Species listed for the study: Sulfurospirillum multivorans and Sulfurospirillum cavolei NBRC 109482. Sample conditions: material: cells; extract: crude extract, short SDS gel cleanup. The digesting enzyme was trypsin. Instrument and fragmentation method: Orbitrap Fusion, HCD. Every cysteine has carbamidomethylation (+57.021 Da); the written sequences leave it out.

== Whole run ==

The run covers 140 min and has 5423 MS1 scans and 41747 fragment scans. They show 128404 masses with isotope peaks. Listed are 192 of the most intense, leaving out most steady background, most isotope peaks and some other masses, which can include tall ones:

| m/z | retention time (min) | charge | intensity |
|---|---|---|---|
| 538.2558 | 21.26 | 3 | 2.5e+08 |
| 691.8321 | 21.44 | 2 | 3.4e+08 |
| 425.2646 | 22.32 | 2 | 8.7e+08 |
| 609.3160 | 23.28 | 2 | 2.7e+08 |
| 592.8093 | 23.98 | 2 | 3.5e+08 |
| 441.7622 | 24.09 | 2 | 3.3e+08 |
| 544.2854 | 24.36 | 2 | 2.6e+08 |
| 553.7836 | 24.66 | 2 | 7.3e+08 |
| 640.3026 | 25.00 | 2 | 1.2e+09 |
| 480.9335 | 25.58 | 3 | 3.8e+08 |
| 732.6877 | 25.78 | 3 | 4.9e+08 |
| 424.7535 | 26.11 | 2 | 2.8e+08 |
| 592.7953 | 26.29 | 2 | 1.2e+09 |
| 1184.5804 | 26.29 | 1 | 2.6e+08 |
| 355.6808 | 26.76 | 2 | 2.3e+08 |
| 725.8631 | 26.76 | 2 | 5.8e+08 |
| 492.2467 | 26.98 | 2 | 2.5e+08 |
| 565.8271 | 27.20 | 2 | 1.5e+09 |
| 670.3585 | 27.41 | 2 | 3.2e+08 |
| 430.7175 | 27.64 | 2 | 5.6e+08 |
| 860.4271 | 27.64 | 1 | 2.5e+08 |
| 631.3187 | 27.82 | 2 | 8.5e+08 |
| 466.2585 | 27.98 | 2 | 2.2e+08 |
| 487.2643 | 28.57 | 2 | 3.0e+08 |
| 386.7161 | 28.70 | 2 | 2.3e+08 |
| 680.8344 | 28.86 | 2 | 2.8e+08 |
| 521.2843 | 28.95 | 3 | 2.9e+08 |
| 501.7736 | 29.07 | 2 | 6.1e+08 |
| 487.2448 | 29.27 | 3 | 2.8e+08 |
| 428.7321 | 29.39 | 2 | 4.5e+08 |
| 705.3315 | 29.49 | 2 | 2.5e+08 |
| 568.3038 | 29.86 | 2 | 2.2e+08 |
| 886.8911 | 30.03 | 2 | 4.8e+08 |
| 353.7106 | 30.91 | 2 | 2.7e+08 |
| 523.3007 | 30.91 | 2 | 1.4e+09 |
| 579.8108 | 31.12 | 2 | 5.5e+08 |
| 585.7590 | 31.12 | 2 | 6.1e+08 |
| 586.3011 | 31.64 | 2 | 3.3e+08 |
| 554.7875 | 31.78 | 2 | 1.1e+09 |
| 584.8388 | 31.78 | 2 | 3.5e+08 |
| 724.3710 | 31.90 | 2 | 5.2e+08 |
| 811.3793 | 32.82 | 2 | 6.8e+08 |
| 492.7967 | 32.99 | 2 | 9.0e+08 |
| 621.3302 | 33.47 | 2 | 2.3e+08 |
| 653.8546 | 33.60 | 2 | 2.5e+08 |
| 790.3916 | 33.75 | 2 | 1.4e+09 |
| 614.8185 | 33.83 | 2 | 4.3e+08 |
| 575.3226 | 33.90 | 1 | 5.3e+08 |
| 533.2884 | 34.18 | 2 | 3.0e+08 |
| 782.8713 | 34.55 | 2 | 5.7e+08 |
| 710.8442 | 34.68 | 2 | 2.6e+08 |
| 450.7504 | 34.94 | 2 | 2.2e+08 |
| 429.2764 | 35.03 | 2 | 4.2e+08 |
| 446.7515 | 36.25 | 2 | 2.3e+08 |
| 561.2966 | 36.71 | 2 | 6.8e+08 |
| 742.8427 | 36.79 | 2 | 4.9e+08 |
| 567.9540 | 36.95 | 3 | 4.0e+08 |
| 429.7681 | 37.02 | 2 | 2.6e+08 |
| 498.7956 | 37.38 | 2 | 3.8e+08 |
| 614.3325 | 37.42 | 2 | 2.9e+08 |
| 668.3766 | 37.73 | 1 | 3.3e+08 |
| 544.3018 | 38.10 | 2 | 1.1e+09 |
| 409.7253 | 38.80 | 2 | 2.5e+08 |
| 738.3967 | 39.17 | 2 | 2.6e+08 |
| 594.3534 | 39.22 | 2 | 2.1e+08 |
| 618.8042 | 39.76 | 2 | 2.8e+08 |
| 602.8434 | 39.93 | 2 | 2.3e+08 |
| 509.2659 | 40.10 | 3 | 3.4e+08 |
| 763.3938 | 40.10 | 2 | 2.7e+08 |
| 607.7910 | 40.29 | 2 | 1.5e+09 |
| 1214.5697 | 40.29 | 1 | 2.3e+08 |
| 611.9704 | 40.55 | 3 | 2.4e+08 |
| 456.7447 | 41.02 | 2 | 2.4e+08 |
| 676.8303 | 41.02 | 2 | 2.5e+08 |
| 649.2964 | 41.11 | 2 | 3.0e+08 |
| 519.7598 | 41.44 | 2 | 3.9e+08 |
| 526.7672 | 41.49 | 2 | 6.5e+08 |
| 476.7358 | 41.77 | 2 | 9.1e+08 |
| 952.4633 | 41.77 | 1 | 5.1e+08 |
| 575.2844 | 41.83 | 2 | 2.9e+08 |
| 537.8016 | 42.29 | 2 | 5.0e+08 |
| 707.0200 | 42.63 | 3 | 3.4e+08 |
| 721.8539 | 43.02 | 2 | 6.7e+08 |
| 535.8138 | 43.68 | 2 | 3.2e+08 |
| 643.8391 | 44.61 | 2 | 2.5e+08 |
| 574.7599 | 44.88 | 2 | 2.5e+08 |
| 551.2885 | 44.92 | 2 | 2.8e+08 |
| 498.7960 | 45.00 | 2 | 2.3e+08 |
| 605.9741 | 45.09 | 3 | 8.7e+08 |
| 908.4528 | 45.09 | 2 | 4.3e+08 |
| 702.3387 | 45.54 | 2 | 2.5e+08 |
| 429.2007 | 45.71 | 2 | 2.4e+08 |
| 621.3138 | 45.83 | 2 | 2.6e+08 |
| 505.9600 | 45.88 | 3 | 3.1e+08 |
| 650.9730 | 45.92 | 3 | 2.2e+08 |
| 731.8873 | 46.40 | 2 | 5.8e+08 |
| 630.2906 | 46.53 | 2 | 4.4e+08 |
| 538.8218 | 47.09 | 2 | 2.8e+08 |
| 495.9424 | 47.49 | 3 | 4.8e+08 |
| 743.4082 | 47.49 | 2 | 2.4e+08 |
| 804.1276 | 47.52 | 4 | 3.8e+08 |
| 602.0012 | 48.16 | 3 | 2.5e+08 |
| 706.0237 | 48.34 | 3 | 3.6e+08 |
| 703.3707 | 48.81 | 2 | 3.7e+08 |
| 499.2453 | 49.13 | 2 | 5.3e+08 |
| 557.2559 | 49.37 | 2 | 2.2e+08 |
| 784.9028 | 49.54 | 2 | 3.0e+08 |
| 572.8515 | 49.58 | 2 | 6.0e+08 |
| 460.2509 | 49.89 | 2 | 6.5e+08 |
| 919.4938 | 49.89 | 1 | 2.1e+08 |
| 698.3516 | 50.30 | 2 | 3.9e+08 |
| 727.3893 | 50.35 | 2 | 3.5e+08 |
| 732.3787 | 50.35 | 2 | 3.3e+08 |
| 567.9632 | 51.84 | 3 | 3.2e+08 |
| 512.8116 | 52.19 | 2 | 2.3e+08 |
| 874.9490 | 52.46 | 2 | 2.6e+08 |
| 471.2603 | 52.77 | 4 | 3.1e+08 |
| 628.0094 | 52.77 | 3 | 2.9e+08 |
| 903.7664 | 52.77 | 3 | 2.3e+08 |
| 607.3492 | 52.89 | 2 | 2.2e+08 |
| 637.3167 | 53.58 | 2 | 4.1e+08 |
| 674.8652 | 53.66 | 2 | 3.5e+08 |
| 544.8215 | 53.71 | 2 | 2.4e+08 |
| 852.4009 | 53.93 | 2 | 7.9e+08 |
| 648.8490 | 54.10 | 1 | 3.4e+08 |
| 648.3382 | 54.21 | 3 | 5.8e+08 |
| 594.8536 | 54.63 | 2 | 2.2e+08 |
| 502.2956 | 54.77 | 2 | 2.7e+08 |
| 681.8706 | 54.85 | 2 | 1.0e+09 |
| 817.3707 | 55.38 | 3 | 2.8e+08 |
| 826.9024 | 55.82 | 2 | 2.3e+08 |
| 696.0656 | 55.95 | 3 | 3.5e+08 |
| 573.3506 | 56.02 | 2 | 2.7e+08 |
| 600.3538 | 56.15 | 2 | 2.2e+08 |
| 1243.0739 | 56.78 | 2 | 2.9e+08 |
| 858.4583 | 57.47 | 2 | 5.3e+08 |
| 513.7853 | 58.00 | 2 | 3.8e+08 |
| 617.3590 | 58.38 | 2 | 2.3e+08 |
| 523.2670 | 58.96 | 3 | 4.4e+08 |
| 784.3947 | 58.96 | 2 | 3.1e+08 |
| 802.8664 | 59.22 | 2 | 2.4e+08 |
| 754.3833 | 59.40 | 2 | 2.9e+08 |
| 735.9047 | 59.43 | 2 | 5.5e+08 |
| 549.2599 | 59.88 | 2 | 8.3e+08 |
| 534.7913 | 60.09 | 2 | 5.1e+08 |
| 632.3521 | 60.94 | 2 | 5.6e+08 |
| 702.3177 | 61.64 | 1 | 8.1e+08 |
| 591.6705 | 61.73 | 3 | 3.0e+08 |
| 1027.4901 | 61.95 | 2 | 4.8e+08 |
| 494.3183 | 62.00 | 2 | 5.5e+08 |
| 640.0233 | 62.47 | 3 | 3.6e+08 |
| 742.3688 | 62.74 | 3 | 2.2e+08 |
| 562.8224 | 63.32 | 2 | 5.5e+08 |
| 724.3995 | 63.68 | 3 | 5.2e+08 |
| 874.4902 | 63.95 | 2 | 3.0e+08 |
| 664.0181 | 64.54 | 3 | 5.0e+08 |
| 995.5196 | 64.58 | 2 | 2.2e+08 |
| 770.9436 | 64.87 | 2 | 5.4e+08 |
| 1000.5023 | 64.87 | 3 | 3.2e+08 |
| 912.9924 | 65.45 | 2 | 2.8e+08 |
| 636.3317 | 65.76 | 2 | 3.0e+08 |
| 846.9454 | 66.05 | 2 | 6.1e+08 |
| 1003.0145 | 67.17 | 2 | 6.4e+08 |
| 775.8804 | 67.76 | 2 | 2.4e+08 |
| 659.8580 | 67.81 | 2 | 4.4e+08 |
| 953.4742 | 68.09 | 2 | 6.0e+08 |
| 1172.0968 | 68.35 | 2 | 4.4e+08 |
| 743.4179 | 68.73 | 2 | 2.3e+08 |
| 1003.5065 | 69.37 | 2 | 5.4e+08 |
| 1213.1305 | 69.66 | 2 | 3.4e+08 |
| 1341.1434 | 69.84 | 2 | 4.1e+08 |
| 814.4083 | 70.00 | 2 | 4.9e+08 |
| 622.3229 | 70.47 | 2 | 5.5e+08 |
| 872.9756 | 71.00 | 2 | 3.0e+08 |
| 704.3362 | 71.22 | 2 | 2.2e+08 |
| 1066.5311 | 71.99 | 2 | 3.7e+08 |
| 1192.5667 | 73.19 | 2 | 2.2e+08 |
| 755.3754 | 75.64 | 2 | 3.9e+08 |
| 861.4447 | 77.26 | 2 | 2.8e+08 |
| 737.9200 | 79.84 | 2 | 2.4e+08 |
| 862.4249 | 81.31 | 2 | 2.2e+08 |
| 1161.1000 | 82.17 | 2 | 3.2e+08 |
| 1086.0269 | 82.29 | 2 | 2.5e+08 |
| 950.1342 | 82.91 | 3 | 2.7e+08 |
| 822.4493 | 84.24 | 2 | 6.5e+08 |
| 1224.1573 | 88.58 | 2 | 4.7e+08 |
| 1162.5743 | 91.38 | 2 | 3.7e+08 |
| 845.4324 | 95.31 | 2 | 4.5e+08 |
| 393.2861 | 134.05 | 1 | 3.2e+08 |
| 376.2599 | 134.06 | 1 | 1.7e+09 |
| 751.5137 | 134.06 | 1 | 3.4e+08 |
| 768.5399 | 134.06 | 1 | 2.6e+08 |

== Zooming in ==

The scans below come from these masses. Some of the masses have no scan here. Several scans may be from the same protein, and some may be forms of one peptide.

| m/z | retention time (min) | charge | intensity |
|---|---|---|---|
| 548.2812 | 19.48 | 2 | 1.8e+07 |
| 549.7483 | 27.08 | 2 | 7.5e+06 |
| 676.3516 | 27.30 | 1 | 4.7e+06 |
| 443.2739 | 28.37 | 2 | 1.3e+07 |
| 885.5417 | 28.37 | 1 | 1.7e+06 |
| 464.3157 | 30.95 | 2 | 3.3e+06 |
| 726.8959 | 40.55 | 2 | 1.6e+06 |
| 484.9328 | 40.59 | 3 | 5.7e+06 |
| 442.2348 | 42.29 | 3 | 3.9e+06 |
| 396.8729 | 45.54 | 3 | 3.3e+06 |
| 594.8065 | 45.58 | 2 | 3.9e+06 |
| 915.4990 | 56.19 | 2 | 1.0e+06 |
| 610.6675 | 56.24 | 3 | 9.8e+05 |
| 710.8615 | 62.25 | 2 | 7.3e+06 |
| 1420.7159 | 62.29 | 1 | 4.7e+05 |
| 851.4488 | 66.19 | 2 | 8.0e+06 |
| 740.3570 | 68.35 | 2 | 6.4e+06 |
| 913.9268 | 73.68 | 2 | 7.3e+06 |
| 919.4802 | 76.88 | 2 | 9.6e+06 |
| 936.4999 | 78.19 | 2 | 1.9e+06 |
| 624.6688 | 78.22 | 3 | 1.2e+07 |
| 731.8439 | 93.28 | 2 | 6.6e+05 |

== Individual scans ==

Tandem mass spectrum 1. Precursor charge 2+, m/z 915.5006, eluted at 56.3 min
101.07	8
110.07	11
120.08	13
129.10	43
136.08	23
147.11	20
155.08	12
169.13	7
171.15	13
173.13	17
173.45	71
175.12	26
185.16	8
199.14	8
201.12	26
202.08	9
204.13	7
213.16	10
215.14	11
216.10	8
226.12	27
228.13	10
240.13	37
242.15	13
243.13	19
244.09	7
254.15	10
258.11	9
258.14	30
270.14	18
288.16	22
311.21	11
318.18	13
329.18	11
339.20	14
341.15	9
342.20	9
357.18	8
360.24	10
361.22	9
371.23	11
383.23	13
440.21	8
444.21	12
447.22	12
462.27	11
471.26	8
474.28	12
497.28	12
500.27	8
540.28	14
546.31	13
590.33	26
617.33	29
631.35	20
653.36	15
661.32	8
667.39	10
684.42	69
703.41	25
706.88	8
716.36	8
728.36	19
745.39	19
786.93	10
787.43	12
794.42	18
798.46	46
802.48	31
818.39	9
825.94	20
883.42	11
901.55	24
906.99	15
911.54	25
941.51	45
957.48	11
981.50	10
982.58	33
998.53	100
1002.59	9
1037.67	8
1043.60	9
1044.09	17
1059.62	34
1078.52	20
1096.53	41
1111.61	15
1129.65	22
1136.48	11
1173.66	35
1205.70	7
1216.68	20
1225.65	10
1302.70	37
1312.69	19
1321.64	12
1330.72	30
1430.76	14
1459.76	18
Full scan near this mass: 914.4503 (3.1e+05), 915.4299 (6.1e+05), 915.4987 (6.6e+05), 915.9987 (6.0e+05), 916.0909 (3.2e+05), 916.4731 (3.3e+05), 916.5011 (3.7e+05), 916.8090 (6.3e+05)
Peak assignments: 147.11: y1; 360.24: y3; 474.28: y4; 684.42: y6; 798.46: y7; 911.54: y8; 982.58: y9; 1129.65: y10; 1216.68: y11; 1330.72: y12; 1459.76: y13; 786.93: y14^2; 258.14: b3; 371.23: b4; 500.27: b5; 129.10: y1-H2O; 667.39: y6-NH3; 240.13: b3-H2O; 906.99: prec-NH3^2; 342.20: VLE internal; 357.18: LEN internal; 444.21: LENS internal; 120.08: immonium F; 787.43: y14^2+i
Interpretation: ASVLENSFALNPLNGRK
How sure: firm

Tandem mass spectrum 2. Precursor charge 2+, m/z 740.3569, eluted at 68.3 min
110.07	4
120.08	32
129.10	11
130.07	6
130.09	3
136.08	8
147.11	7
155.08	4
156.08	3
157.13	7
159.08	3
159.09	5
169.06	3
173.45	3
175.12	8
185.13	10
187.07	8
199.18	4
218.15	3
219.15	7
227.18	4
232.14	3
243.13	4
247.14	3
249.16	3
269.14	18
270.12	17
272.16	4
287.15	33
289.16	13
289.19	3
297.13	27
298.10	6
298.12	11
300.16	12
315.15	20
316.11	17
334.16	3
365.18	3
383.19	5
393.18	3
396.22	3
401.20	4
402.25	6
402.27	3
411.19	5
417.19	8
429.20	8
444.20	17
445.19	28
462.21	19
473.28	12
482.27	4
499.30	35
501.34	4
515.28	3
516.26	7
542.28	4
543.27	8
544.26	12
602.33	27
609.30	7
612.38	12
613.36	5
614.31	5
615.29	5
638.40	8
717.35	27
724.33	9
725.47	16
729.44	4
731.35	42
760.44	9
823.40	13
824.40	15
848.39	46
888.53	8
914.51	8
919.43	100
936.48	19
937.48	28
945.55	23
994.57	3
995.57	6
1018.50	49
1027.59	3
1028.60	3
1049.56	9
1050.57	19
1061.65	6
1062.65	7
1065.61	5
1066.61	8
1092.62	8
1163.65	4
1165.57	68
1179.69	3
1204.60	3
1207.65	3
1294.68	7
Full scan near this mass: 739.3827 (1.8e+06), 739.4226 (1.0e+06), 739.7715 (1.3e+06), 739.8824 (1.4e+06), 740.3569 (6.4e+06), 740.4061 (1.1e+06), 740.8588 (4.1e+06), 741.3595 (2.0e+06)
Peak assignments: 175.12: y1; 232.14: y2; 289.16: y3; 402.25: y4; 473.28: y5; 602.33: y6; 717.35: y7; 848.39: y8; 919.43: y9; 1018.50: y10; 1165.57: y11; 315.15: b2; 462.21: b3; 297.13: b2-H2O; 298.12: b2-NH3; 444.20: b3-H2O; 445.19: b3-NH3; 543.27: b4-H2O; 544.26: b4-NH3; 614.31: b5-H2O; 615.29: b5-NH3; 287.15: a2; 731.35: prec-H2O^2; 157.13: AI-CO internal; 185.13: AI internal; 219.15: FV-CO internal; 247.14: FV internal; 298.10: DEA-H2O internal; 316.11: DEA internal; 334.16: WF internal; 429.20: DEAI internal; 120.08: immonium F; 159.09: immonium W
Interpretation: QWFVAMDEAIGGR
How sure: firm
Probably mixed in: KVNSAIFPGIQGGPLVHVIAAK (3+), giving 147.11: y1; 218.15: y2; 289.19: y3; 402.27: y4; 501.34: y5; 613.36: b6; 638.40: y6; 760.44: b7; 914.51: b9; 1027.59: b10; 1061.65: y11

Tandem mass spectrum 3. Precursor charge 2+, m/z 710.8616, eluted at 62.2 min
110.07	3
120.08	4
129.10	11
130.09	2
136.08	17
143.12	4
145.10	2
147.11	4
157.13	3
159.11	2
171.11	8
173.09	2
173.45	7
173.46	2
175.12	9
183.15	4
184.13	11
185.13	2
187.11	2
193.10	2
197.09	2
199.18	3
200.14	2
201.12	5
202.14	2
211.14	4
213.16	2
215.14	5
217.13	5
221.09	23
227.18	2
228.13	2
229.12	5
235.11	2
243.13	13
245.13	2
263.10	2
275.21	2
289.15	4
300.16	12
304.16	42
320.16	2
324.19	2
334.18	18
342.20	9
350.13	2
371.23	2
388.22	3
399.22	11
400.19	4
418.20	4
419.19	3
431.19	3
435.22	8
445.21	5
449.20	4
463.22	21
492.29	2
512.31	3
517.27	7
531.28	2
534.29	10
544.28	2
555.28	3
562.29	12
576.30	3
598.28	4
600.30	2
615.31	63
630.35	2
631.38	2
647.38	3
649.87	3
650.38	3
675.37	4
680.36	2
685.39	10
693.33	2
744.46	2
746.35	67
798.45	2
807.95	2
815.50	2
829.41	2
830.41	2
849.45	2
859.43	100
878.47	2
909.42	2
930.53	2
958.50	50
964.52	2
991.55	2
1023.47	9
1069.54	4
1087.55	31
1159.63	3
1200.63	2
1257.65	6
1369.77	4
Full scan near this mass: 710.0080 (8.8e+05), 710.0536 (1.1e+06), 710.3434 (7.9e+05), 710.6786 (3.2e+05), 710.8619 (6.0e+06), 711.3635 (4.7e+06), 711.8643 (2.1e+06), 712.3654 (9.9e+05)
Peak assignments: 175.12: y1; 304.16: y2; 419.19: y3; 615.31: y5; 746.35: y6; 859.43: y7; 958.50: y8; 1087.55: y9; 544.28: y9^2; 1200.63: y10; 1257.65: y11; 221.09: b2; 334.18: b3; 463.22: b4; 562.29: b5; 675.37: b6; 598.28: y5-NH3; 1069.54: y9-H2O; 445.21: b4-H2O; 193.10: a2; 435.22: a4; 534.29: a5; 647.38: a6; 143.12: GL-CO internal; 171.11: GL internal; 201.12: EV-CO internal; 213.16: VI internal; 215.14: LE-CO internal; 229.12: EV internal; 243.13: LE internal; 300.16: GLE internal; 324.19: LEV-H2O internal; 342.20: LEV internal; 399.22: GLEV internal; 136.08: immonium Y
Interpretation: YGLEVIMPVDER
How sure: firm

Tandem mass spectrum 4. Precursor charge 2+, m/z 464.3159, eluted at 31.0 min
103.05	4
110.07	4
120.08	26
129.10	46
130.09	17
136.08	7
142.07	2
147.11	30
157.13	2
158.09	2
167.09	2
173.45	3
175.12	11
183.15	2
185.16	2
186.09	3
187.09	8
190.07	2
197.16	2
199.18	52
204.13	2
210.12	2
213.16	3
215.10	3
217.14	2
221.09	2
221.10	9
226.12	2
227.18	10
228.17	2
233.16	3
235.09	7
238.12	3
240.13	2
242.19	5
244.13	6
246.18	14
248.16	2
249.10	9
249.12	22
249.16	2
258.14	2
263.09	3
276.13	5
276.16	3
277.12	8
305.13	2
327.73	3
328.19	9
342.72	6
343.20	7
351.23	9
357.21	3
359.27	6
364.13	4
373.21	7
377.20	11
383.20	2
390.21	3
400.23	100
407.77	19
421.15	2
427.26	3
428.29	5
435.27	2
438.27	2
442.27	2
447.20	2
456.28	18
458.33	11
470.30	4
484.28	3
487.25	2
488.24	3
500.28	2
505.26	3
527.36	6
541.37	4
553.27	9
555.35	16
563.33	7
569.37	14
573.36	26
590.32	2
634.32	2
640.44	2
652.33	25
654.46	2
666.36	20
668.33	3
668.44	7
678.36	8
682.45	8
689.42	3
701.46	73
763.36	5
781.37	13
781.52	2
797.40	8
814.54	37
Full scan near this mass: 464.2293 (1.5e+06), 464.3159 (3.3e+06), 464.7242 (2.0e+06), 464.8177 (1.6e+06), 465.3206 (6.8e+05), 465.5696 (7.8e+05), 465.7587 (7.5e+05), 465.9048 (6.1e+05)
Peak assignments: 147.11: y1; 246.18: y2; 359.27: y3; 458.33: y4; 573.36: y5; 701.46: y6; 351.23: y6^2; 814.54: y7; 407.77: y7^2; 227.18: b2; 470.30: b4; 569.37: b5; 682.45: b6; 781.52: b7; 129.10: y1-H2O; 130.09: y1-NH3; 228.17: y2-H2O; 555.35: y5-H2O; 342.72: y6-NH3^2; 199.18: a2; 541.37: a5; 654.46: a6; 328.19: DVI internal; 343.20: KDV internal; 357.21: LKD internal; 427.26: DVIV internal; 456.28: LKDV internal
Interpretation: ILKDVIVK
How sure: firm

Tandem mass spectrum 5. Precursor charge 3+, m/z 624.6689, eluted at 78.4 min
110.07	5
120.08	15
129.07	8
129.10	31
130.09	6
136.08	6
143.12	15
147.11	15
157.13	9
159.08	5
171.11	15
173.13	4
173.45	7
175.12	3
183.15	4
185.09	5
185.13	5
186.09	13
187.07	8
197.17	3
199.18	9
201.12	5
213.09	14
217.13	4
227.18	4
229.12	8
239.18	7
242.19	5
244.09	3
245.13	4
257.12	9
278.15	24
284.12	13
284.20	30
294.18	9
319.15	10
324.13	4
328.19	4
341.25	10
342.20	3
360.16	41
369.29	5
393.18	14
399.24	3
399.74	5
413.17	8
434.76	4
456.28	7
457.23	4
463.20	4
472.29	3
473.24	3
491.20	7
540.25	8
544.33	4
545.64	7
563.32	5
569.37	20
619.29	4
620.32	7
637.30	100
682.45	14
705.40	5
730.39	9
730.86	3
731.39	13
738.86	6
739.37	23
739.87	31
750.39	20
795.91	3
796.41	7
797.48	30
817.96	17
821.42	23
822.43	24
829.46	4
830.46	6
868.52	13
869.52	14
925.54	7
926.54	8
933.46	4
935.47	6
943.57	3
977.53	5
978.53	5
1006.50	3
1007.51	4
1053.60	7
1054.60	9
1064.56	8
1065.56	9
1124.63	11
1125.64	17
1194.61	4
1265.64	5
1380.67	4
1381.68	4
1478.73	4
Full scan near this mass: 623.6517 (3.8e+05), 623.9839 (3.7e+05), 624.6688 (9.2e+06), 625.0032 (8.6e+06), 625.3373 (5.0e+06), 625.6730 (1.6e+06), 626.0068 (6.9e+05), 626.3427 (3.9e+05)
Peak assignments: 147.11: y1; 294.18: y2; 544.33: y4; 730.39: y6; 829.46: y7; 171.11: b2; 284.20: b3; 129.10: y1-H2O; 130.09: y1-NH3; 143.12: a2; 110.07: immonium H; 120.08: immonium F
Interpretation: LGLLPDAESFVGEHIFK
How sure: good
Probably mixed in: KLVDLLDAGQALPFDMK (3+), giving 242.19: b2; 278.15: y2; 341.25: b3; 393.18: y3; 456.28: b4; 540.25: y4; 569.37: b5; 637.30: y5; 682.45: b6; 750.39: y6; 797.48: b7; 821.42: y7; 868.52: b8; 925.54: b9; 1006.50: y9; 1053.60: b10; 1124.63: b11

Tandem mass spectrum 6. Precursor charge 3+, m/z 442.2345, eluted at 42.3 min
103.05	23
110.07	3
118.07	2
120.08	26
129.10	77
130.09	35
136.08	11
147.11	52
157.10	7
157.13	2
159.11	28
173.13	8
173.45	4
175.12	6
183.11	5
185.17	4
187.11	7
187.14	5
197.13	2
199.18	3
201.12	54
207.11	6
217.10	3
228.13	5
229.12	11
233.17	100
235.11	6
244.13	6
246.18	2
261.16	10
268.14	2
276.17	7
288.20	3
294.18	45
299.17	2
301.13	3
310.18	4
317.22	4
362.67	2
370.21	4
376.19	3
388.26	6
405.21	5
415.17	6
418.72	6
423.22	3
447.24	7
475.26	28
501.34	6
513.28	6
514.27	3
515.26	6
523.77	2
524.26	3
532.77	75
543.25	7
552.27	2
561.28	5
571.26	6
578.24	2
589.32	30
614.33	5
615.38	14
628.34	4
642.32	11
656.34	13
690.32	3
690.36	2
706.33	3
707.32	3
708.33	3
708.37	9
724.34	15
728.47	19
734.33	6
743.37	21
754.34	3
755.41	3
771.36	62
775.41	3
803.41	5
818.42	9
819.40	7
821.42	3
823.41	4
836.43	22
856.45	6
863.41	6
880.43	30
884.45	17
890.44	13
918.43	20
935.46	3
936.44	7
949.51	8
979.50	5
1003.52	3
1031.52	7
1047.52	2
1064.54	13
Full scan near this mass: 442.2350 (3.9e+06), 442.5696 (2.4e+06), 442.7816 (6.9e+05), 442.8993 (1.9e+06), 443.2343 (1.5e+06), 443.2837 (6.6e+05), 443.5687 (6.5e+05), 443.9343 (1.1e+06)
Peak assignments: 147.11: y1; 294.18: y2; 423.22: y3; 552.27: y4; 708.37: y5; 836.43: y6; 418.72: y6^2; 949.51: y7; 475.26: y7^2; 1064.54: y8; 532.77: y8^2; 589.32: y9^2; 261.16: b2; 376.19: b3; 1031.52: b8; 129.10: y1-H2O; 130.09: y1-NH3; 276.17: y2-H2O; 405.21: y3-H2O; 690.36: y5-H2O; 818.42: y6-H2O; 819.40: y6-NH3; 1047.52: y8-NH3; 523.77: y8-H2O^2; 524.26: y8-NH3^2; 233.17: a2; 1003.52: a8; 201.12: ID-CO internal; 229.12: ID internal; 513.28: DIQR internal; 543.25: QREE internal; 120.08: immonium F
Interpretation: FIDIQREEFK
How sure: firm
Probably mixed in: IFSVGVYNHYK (3+), giving 310.18: y2; 447.24: y3; 561.28: y4; 724.34: y5; 823.41: y6; 880.43: y7; 979.50: y8

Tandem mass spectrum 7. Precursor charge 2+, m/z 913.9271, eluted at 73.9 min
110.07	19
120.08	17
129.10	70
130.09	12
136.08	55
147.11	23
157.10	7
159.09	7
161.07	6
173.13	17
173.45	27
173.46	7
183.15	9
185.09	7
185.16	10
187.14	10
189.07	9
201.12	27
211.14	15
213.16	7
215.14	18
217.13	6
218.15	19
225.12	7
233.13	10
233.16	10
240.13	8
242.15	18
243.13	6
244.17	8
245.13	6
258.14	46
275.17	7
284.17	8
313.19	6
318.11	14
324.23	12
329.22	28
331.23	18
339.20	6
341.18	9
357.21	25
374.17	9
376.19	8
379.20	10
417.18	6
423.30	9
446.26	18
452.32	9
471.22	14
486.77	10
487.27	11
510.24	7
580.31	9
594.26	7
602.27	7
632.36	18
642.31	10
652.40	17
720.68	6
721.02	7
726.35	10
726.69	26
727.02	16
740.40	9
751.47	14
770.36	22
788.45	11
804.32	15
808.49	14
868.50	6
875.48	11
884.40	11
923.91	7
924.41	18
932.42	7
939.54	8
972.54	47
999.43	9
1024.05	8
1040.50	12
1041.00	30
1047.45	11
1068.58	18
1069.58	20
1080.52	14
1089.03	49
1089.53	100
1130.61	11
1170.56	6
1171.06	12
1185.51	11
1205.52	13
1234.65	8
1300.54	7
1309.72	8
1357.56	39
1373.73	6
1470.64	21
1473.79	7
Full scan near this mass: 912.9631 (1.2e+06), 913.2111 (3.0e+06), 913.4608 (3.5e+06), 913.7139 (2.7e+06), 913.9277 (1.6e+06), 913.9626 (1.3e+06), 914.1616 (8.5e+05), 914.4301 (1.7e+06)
Peak assignments: 147.11: y1; 379.20: y3; 510.24: y4; 770.36: y6; 884.40: y7; 999.43: y8; 1185.51: y9; 1300.54: y10; 1357.56: y11; 1470.64: y12; 201.12: b2; 258.14: b3; 357.21: b4; 129.10: y1-H2O; 130.09: y1-NH3; 240.13: b3-H2O; 339.20: b4-H2O; 173.13: a2; 329.22: a4; 136.08: immonium Y; 159.09: immonium W
Interpretation: SLGVIGDWDNPYMTMK
How sure: firm

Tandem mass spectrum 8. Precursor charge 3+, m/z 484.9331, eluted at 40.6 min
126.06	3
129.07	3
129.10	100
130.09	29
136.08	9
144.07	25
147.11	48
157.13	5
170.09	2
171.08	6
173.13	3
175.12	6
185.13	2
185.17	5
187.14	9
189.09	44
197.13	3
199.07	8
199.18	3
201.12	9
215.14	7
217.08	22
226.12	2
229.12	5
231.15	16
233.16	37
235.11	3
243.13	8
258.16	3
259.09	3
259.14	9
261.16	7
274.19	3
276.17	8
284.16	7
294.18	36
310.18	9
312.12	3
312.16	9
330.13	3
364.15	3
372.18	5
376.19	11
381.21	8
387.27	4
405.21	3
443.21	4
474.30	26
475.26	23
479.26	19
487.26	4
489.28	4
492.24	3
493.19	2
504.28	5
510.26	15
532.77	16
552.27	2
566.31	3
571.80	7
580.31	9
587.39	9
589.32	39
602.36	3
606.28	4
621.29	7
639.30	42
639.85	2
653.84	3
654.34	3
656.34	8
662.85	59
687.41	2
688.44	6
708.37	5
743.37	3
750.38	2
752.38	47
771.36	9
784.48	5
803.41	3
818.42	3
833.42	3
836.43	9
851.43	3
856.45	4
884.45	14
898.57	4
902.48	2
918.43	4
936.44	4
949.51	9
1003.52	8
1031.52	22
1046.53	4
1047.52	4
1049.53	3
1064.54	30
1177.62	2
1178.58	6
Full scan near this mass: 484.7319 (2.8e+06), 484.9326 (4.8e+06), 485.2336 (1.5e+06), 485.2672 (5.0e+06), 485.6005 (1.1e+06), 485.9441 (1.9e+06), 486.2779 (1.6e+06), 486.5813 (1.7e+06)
Relative to scan 6, this peptide measures about 128.10 Da heavier. The peaks in common include scan 6's y4, y5, y6, y7, y7^2, y8, y8^2 and y9^2. Shifted by that mass: scan 6's b3 to 504.28 (b4 here).
Peak assignments: 147.11: y1; 294.18: y2; 552.27: y4; 708.37: y5; 836.43: y6; 949.51: y7; 475.26: y7^2; 1064.54: y8; 532.77: y8^2; 1177.62: y9; 589.32: y9^2; 662.85: y10^2; 276.17: b2; 504.28: b4; 580.31: b9^2; 653.84: b10^2; 129.10: y1-H2O; 130.09: y1-NH3; 405.21: y3-H2O; 818.42: y6-H2O; 1046.53: y8-H2O; 1047.52: y8-NH3; 654.34: y10-NH3^2; 258.16: b2-H2O; 259.14: b2-NH3; 487.26: b4-NH3; 571.80: b9-NH3^2; 479.26: prec-NH3^3; 376.19: FID internal
Interpretation: KFIDIQREEFK
How sure: firm

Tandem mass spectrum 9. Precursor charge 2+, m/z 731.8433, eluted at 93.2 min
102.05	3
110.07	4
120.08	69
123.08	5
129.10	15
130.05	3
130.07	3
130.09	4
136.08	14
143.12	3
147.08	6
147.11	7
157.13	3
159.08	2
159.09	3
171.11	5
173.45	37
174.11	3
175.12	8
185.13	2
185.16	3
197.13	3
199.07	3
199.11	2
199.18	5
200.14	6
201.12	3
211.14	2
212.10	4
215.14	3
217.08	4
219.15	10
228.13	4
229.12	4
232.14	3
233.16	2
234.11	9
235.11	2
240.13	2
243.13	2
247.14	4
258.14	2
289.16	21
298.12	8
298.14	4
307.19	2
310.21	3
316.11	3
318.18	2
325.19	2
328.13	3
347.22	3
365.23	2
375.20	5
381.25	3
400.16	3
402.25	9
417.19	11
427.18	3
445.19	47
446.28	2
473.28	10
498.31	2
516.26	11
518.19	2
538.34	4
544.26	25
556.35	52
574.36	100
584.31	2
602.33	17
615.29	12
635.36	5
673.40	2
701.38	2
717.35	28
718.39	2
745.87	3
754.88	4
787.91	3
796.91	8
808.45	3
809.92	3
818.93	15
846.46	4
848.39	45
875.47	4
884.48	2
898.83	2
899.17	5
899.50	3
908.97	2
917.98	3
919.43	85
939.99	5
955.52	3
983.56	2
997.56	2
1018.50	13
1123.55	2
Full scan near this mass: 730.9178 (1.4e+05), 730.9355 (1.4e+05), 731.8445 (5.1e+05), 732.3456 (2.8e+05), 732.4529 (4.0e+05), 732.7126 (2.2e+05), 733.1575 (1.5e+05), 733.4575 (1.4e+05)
Compared with scan 2, the neutral mass is about 17.03 Da lighter. Shared peaks include scan 2's y3, y4, y5, y6, y7, y8, y9 and y10. Shifted by that mass: that scan's b2 to 298.12, b3 to 445.19.
Peak assignments: 175.12: y1; 232.14: y2; 289.16: y3; 402.25: y4; 473.28: y5; 602.33: y6; 717.35: y7; 848.39: y8; 919.43: y9; 1018.50: y10; 298.12: b2; 445.19: b3; 544.26: b4; 615.29: b5; 584.31: y6-H2O; 417.19: a3; 516.26: a4; 143.12: VA-CO internal; 157.13: AI-CO internal; 171.11: VA internal; 185.13: AI internal; 219.15: FV-CO internal; 228.13: IGG internal; 247.14: FV internal; 316.11: DEA internal; 318.18: FVA internal; 102.05: immonium E; 120.08: immonium F; 159.09: immonium W
Interpretation: [-17.0265]-QWFVAMDEAIGGR
How sure: firm

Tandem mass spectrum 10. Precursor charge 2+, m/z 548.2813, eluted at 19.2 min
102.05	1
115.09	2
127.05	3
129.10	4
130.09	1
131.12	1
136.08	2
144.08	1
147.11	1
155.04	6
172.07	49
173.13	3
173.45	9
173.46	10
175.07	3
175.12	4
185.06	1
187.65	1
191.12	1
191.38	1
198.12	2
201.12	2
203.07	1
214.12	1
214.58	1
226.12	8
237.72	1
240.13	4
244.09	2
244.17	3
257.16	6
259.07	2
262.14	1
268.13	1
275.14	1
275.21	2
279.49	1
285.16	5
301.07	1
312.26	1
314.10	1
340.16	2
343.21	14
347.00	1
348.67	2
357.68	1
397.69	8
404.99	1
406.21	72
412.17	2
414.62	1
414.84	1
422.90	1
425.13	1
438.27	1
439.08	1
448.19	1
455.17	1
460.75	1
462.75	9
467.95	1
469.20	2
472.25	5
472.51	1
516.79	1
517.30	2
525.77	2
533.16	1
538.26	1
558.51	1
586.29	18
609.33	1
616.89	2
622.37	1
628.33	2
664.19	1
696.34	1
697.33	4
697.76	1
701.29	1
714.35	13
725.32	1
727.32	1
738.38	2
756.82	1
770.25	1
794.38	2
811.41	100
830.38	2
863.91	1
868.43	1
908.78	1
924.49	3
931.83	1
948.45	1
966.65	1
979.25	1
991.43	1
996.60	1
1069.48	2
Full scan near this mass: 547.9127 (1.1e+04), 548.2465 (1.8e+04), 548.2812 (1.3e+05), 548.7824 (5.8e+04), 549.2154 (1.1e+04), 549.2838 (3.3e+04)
Peak assignments: 175.12: y1; 343.21: y3; 472.25: y4; 586.29: y5; 714.35: y6; 357.68: y6^2; 811.41: y7; 406.21: y7^2; 924.49: y8; 462.75: y8^2; 172.07: b2; 285.16: b3; 696.34: y6-H2O; 697.33: y6-NH3; 348.67: y6-H2O^2; 794.38: y7-NH3; 397.69: y7-NH3^2; 155.04: b2-NH3; 268.13: b3-NH3; 144.08: a2; 257.16: a3; 198.12: PQ-CO internal; 226.12: PQ internal; 244.09: NE internal; 340.16: PQN internal; 469.20: PQNE internal; 102.05: immonium E
Interpretation: GNLPQNEPAR
How sure: firm

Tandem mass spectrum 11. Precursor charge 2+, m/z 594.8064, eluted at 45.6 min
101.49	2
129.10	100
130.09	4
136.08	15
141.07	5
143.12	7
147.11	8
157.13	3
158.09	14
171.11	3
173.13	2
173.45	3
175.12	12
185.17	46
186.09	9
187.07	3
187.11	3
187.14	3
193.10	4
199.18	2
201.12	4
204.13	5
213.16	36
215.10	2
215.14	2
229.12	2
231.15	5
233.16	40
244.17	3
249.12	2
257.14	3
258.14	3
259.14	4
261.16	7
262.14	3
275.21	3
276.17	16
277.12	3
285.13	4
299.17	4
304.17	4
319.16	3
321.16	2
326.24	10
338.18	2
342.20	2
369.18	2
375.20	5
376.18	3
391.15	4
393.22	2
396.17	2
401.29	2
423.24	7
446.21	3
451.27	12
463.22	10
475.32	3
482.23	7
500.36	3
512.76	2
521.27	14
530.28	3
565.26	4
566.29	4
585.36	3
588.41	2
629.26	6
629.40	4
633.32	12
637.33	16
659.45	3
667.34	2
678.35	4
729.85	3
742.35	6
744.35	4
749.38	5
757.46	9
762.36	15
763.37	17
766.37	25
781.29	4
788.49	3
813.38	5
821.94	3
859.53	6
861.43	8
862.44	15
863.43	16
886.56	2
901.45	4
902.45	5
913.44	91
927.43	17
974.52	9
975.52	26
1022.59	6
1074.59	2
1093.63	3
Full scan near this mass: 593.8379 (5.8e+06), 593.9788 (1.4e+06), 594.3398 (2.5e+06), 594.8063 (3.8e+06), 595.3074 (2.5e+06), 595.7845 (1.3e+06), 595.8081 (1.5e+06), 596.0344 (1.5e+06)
Peak assignments: 175.12: y1; 338.18: y2; 451.27: y3; 566.29: y4; 637.33: y5; 766.37: y6; 913.44: y7; 521.27: y8^2; 276.17: b2; 423.24: b3; 158.09: y1-NH3; 321.16: y2-NH3; 512.76: y8-NH3^2; 259.14: b2-NH3; 136.08: immonium Y
Interpretation: FKFEADIYR
How sure: firm
Probably mixed in: LVLVEGISNDK (2+), giving 147.11: y1; 213.16: b2; 262.14: y2; 326.24: b3; 376.18: y3; 463.22: y4; 633.32: y6; 762.36: y7; 861.43: y8; 974.52: y9

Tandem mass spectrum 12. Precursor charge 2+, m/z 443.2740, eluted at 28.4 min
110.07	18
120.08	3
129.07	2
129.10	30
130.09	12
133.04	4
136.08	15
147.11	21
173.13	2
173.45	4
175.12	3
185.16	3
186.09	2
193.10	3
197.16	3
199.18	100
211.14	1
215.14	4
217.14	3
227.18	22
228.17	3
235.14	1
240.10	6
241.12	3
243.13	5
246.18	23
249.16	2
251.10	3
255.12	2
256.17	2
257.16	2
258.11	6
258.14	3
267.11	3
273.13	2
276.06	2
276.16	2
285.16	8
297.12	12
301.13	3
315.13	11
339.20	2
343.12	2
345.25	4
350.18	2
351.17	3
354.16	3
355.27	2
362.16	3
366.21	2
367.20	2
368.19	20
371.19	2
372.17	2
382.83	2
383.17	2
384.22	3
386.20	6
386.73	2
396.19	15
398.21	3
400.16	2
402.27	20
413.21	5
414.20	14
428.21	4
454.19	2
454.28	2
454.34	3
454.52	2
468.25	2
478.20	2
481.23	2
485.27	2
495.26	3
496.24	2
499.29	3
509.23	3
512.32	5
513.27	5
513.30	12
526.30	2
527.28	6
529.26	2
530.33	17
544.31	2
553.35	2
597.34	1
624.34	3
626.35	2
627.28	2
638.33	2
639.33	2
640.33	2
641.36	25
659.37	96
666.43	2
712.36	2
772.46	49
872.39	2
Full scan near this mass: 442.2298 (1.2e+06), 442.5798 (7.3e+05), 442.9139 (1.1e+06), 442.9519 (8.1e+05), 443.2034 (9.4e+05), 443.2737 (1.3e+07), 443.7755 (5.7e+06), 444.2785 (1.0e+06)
Peak assignments: 147.11: y1; 246.18: y2; 345.25: y3; 402.27: y4; 530.33: y5; 659.37: y6; 772.46: y7; 386.73: y7^2; 227.18: b2; 129.10: y1-H2O; 130.09: y1-NH3; 228.17: y2-H2O; 513.30: y5-NH3; 641.36: y6-H2O; 199.18: a2; 186.09: QG internal; 215.14: LE-CO internal; 240.10: EQ-H2O internal; 243.13: LE internal; 256.17: GVV internal; 258.11: EQ internal; 285.16: QGV internal; 297.12: EQG-H2O internal; 315.13: EQG internal; 371.19: LEQ internal; 384.22: QGVV internal; 414.20: EQGV internal; 428.21: LEQG internal
Interpretation: LLEQGVVK
How sure: firm

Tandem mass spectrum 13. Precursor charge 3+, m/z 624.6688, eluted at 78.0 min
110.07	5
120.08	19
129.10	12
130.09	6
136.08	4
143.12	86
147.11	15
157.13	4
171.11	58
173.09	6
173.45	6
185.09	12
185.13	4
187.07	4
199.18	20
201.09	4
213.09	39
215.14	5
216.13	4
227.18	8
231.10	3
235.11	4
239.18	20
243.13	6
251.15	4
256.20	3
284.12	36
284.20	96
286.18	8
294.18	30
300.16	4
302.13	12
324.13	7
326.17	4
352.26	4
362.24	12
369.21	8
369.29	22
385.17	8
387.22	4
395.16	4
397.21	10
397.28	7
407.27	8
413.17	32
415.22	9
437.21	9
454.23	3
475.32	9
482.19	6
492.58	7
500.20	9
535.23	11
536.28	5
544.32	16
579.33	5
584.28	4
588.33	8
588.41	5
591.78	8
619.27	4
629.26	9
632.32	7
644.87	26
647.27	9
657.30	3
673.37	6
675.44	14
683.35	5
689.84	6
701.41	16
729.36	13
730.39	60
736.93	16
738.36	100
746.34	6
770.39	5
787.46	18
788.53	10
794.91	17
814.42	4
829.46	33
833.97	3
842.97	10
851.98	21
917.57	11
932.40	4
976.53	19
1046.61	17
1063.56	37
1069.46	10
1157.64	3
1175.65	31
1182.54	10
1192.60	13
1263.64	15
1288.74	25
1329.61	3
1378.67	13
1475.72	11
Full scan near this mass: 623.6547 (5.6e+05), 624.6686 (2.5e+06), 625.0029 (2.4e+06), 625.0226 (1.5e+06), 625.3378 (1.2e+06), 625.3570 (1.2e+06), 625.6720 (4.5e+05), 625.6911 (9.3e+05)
The same precursor as scan 5 and at about the same time. Recurring here: that scan's b2, b3, y1, y2, y4, y6 and y7.
Peak assignments: 147.11: y1; 294.18: y2; 407.27: y3; 544.32: y4; 673.37: y5; 730.39: y6; 829.46: y7; 976.53: y8; 1063.56: y9; 1192.60: y10; 1263.64: y11; 632.32: y11^2; 1378.67: y12; 689.84: y12^2; 1475.72: y13; 738.36: y13^2; 794.91: y14^2; 171.11: b2; 284.20: b3; 397.28: b4; 129.10: y1-H2O; 130.09: y1-NH3; 729.36: y13-H2O^2; 143.12: a2; 256.20: a3; 369.29: a4; 173.09: AE-CO internal; 185.09: PD-CO internal; 187.07: DA internal; 199.18: LL-CO internal; 201.09: AE internal; 213.09: PD internal; 227.18: LL internal; 235.11: SF internal; 251.15: HI internal; 284.12: PDA internal; 324.13: GEH internal; 326.17: LPD internal; 397.21: LPDA internal; 413.17: PDAE internal; 437.21: GEHI internal; 500.20: PDAES internal; 647.27: PDAESF internal; 110.07: immonium H; 120.08: immonium F
Interpretation: LGLLPDAESFVGEHIFK
How sure: firm

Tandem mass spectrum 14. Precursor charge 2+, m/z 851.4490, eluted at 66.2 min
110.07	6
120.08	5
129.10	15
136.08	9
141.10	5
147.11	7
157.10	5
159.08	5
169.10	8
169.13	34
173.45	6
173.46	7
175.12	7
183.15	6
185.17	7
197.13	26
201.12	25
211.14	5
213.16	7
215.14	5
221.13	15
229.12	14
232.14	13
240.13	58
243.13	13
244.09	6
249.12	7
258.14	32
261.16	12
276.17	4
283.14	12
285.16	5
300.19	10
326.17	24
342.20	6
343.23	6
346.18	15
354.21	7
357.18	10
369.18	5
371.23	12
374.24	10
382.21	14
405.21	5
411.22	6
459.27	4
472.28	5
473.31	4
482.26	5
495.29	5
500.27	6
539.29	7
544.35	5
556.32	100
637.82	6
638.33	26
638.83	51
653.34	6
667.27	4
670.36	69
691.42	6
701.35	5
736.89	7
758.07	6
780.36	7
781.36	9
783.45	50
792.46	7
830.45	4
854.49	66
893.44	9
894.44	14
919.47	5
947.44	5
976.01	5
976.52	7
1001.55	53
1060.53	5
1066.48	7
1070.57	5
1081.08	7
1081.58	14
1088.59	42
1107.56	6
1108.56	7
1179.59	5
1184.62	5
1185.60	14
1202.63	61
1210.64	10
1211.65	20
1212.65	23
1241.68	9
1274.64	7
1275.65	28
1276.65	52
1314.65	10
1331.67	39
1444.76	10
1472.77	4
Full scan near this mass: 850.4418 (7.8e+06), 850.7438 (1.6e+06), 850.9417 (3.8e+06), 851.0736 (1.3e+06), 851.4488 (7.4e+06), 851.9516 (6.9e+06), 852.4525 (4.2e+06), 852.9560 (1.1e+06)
Against scan 1, the neutral mass is about 128.10 Da lighter. Shared peaks include scan 1's b3, b4 and b5. Shifted by that mass: scan 1's y4 to 346.18 (y3 here), y6 to 556.32 (y5 here), y7 to 670.36 (y6 here), y8 to 783.45 (y7 here), y9 to 854.49 (y8 here).
Peak assignments: 175.12: y1; 232.14: y2; 346.18: y3; 459.27: y4; 556.32: y5; 670.36: y6; 783.45: y7; 854.49: y8; 1001.55: y9; 1088.59: y10; 1202.63: y11; 1331.67: y12; 1444.76: y13; 159.08: b2; 258.14: b3; 371.23: b4; 500.27: b5; 701.35: b7; 539.29: y5-NH3; 653.34: y6-NH3; 1070.57: y10-H2O; 1184.62: y11-H2O; 1185.60: y11-NH3; 1314.65: y12-NH3; 240.13: b3-H2O; 482.26: b5-H2O; 343.23: a4; 472.28: a5; 183.15: PL-CO internal; 185.17: VL-CO internal; 211.14: PL internal; 213.16: VL internal; 215.14: LE-CO internal; 243.13: LE internal; 244.09: EN internal; 285.16: LNG internal; 300.19: SVL internal; 342.20: VLE internal; 357.18: LEN internal; 382.21: PLNG internal; 120.08: immonium F
Interpretation: ASVLENSFALNPLNGR
How sure: firm
Probably mixed in: DIPVPANVIIM[+15.9949]DETR (2+), giving 229.12: b2; 276.17: y2; 326.17: b3; 405.21: y3; 667.27: y5; 780.36: y6; 893.44: y7; 1274.64: y11

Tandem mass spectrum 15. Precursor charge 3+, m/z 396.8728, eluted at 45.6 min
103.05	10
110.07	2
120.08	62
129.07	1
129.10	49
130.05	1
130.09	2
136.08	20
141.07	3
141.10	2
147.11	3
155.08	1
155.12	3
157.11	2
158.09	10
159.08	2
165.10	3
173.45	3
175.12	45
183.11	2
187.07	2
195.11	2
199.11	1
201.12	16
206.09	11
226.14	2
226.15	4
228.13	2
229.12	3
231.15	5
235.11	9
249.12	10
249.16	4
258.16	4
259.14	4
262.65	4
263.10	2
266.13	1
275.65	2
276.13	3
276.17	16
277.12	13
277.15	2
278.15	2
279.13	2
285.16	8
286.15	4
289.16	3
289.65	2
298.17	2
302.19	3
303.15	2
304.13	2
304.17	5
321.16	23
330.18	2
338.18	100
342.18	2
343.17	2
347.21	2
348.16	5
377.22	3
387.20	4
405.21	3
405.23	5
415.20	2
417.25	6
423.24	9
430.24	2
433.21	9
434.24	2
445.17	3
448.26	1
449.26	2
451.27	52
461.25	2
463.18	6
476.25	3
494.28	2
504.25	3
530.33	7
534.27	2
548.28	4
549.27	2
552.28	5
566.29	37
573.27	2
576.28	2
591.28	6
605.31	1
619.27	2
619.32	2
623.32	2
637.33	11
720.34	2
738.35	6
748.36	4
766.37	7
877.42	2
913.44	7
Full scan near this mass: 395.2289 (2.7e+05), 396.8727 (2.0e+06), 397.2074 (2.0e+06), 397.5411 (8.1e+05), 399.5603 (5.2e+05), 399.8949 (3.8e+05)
Same neutral mass as scan 11, at another charge and at about the same time. The peaks in common include that scan's b3, y1, y2, y3, y4, y5, y6 and y7.
Peak assignments: 175.12: y1; 338.18: y2; 451.27: y3; 226.14: y3^2; 566.29: y4; 637.33: y5; 766.37: y6; 913.44: y7; 276.17: b2; 423.24: b3; 552.28: b4; 623.32: b5; 738.35: b6; 157.11: y1-H2O; 158.09: y1-NH3; 321.16: y2-NH3; 434.24: y3-NH3; 548.28: y4-H2O; 549.27: y4-NH3; 619.32: y5-H2O; 748.36: y6-H2O; 258.16: b2-H2O; 259.14: b2-NH3; 405.23: b3-H2O; 534.27: b4-H2O; 605.31: b5-H2O; 720.34: b6-H2O; 159.08: AD-CO internal; 187.07: AD internal; 201.12: DI-CO internal; 229.12: DI internal; 249.12: FE-CO internal; 249.16: IY-CO internal; 277.12: FE internal; 277.15: IY internal; 348.16: FEA internal; 387.20: KFE-H2O internal; 405.21: KFE internal; 463.18: FEAD internal; 476.25: KFEA internal; 120.08: immonium F; 136.08: immonium Y
Interpretation: FKFEADIYR
How sure: good

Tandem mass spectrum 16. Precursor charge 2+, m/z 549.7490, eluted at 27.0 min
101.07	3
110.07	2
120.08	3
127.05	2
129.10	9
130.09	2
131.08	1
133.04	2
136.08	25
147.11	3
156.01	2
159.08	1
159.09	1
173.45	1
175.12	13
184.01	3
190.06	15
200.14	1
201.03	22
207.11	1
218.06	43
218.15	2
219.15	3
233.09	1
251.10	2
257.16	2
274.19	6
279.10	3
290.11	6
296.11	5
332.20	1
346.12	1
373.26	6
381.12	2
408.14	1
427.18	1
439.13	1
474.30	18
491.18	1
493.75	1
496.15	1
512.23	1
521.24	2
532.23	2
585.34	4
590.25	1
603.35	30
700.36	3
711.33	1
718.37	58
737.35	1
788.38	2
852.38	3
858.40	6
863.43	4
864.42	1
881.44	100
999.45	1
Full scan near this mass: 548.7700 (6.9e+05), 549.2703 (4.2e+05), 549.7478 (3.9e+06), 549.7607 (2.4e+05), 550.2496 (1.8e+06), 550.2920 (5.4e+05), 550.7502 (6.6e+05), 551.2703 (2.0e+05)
Peak assignments: 175.12: y1; 274.19: y2; 373.26: y3; 474.30: y4; 603.35: y5; 718.37: y6; 881.44: y7; 521.24: y8^2; 218.06: b2; 381.12: b3; 496.15: b4; 257.16: y2-NH3; 585.34: y5-H2O; 700.36: y6-H2O; 863.43: y7-H2O; 512.23: y8-H2O^2; 190.06: a2; 251.10: YD-CO internal; 279.10: YD internal; 346.12: DET internal; 408.14: YDE internal; 439.13: CYD internal; 133.04: immonium C(cam); 136.08: immonium Y
Interpretation: GCYDETVVR
How sure: firm

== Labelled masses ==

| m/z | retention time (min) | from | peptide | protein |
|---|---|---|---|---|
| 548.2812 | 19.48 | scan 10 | GNLPQNEPAR | ileS |
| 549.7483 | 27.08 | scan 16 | GCYDETVVR | ileS |
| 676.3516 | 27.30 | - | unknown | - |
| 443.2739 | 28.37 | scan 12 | LLEQGVVK | ileS |
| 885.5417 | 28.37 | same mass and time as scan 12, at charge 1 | LLEQGVVK | ileS |
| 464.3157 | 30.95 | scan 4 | ILKDVIVK | ileS |
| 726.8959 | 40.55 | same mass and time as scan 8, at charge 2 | KFIDIQREEFK | ileS |
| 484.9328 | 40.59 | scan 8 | KFIDIQREEFK | ileS |
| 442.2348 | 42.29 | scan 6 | FIDIQREEFK | ileS |
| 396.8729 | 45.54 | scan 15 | FKFEADIYR | ileS |
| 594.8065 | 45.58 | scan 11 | FKFEADIYR | ileS |
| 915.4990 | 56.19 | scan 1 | ASVLENSFALNPLNGRK | ileS |
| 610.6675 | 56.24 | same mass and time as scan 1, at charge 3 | ASVLENSFALNPLNGRK | ileS |
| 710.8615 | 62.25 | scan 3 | YGLEVIMPVDER | ileS |
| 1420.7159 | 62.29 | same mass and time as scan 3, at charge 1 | YGLEVIMPVDER | ileS |
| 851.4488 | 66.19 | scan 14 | ASVLENSFALNPLNGR | ileS |
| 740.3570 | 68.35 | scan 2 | QWFVAMDEAIGGR | ileS |
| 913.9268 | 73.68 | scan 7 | SLGVIGDWDNPYMTMK | ileS |
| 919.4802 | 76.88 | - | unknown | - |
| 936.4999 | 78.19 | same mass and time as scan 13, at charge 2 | LGLLPDAESFVGEHIFK | ileS |
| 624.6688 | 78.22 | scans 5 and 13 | LGLLPDAESFVGEHIFK | ileS |
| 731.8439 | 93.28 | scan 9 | [-17.0265]-QWFVAMDEAIGGR | ileS |

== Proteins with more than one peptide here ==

- Scans 1, 2, 3, 4, 5, 6, 7, 8, 9, 10, 11, 12, 13, 14, 15 and 16: 13 peptides of Isoleucine--tRNA ligase (ileS, A0AA86E1M9). These scans cover residues 18-27, 75-82, 135-170, 276-283, 292-308, 343-380 and 420-432 of its 920 residues.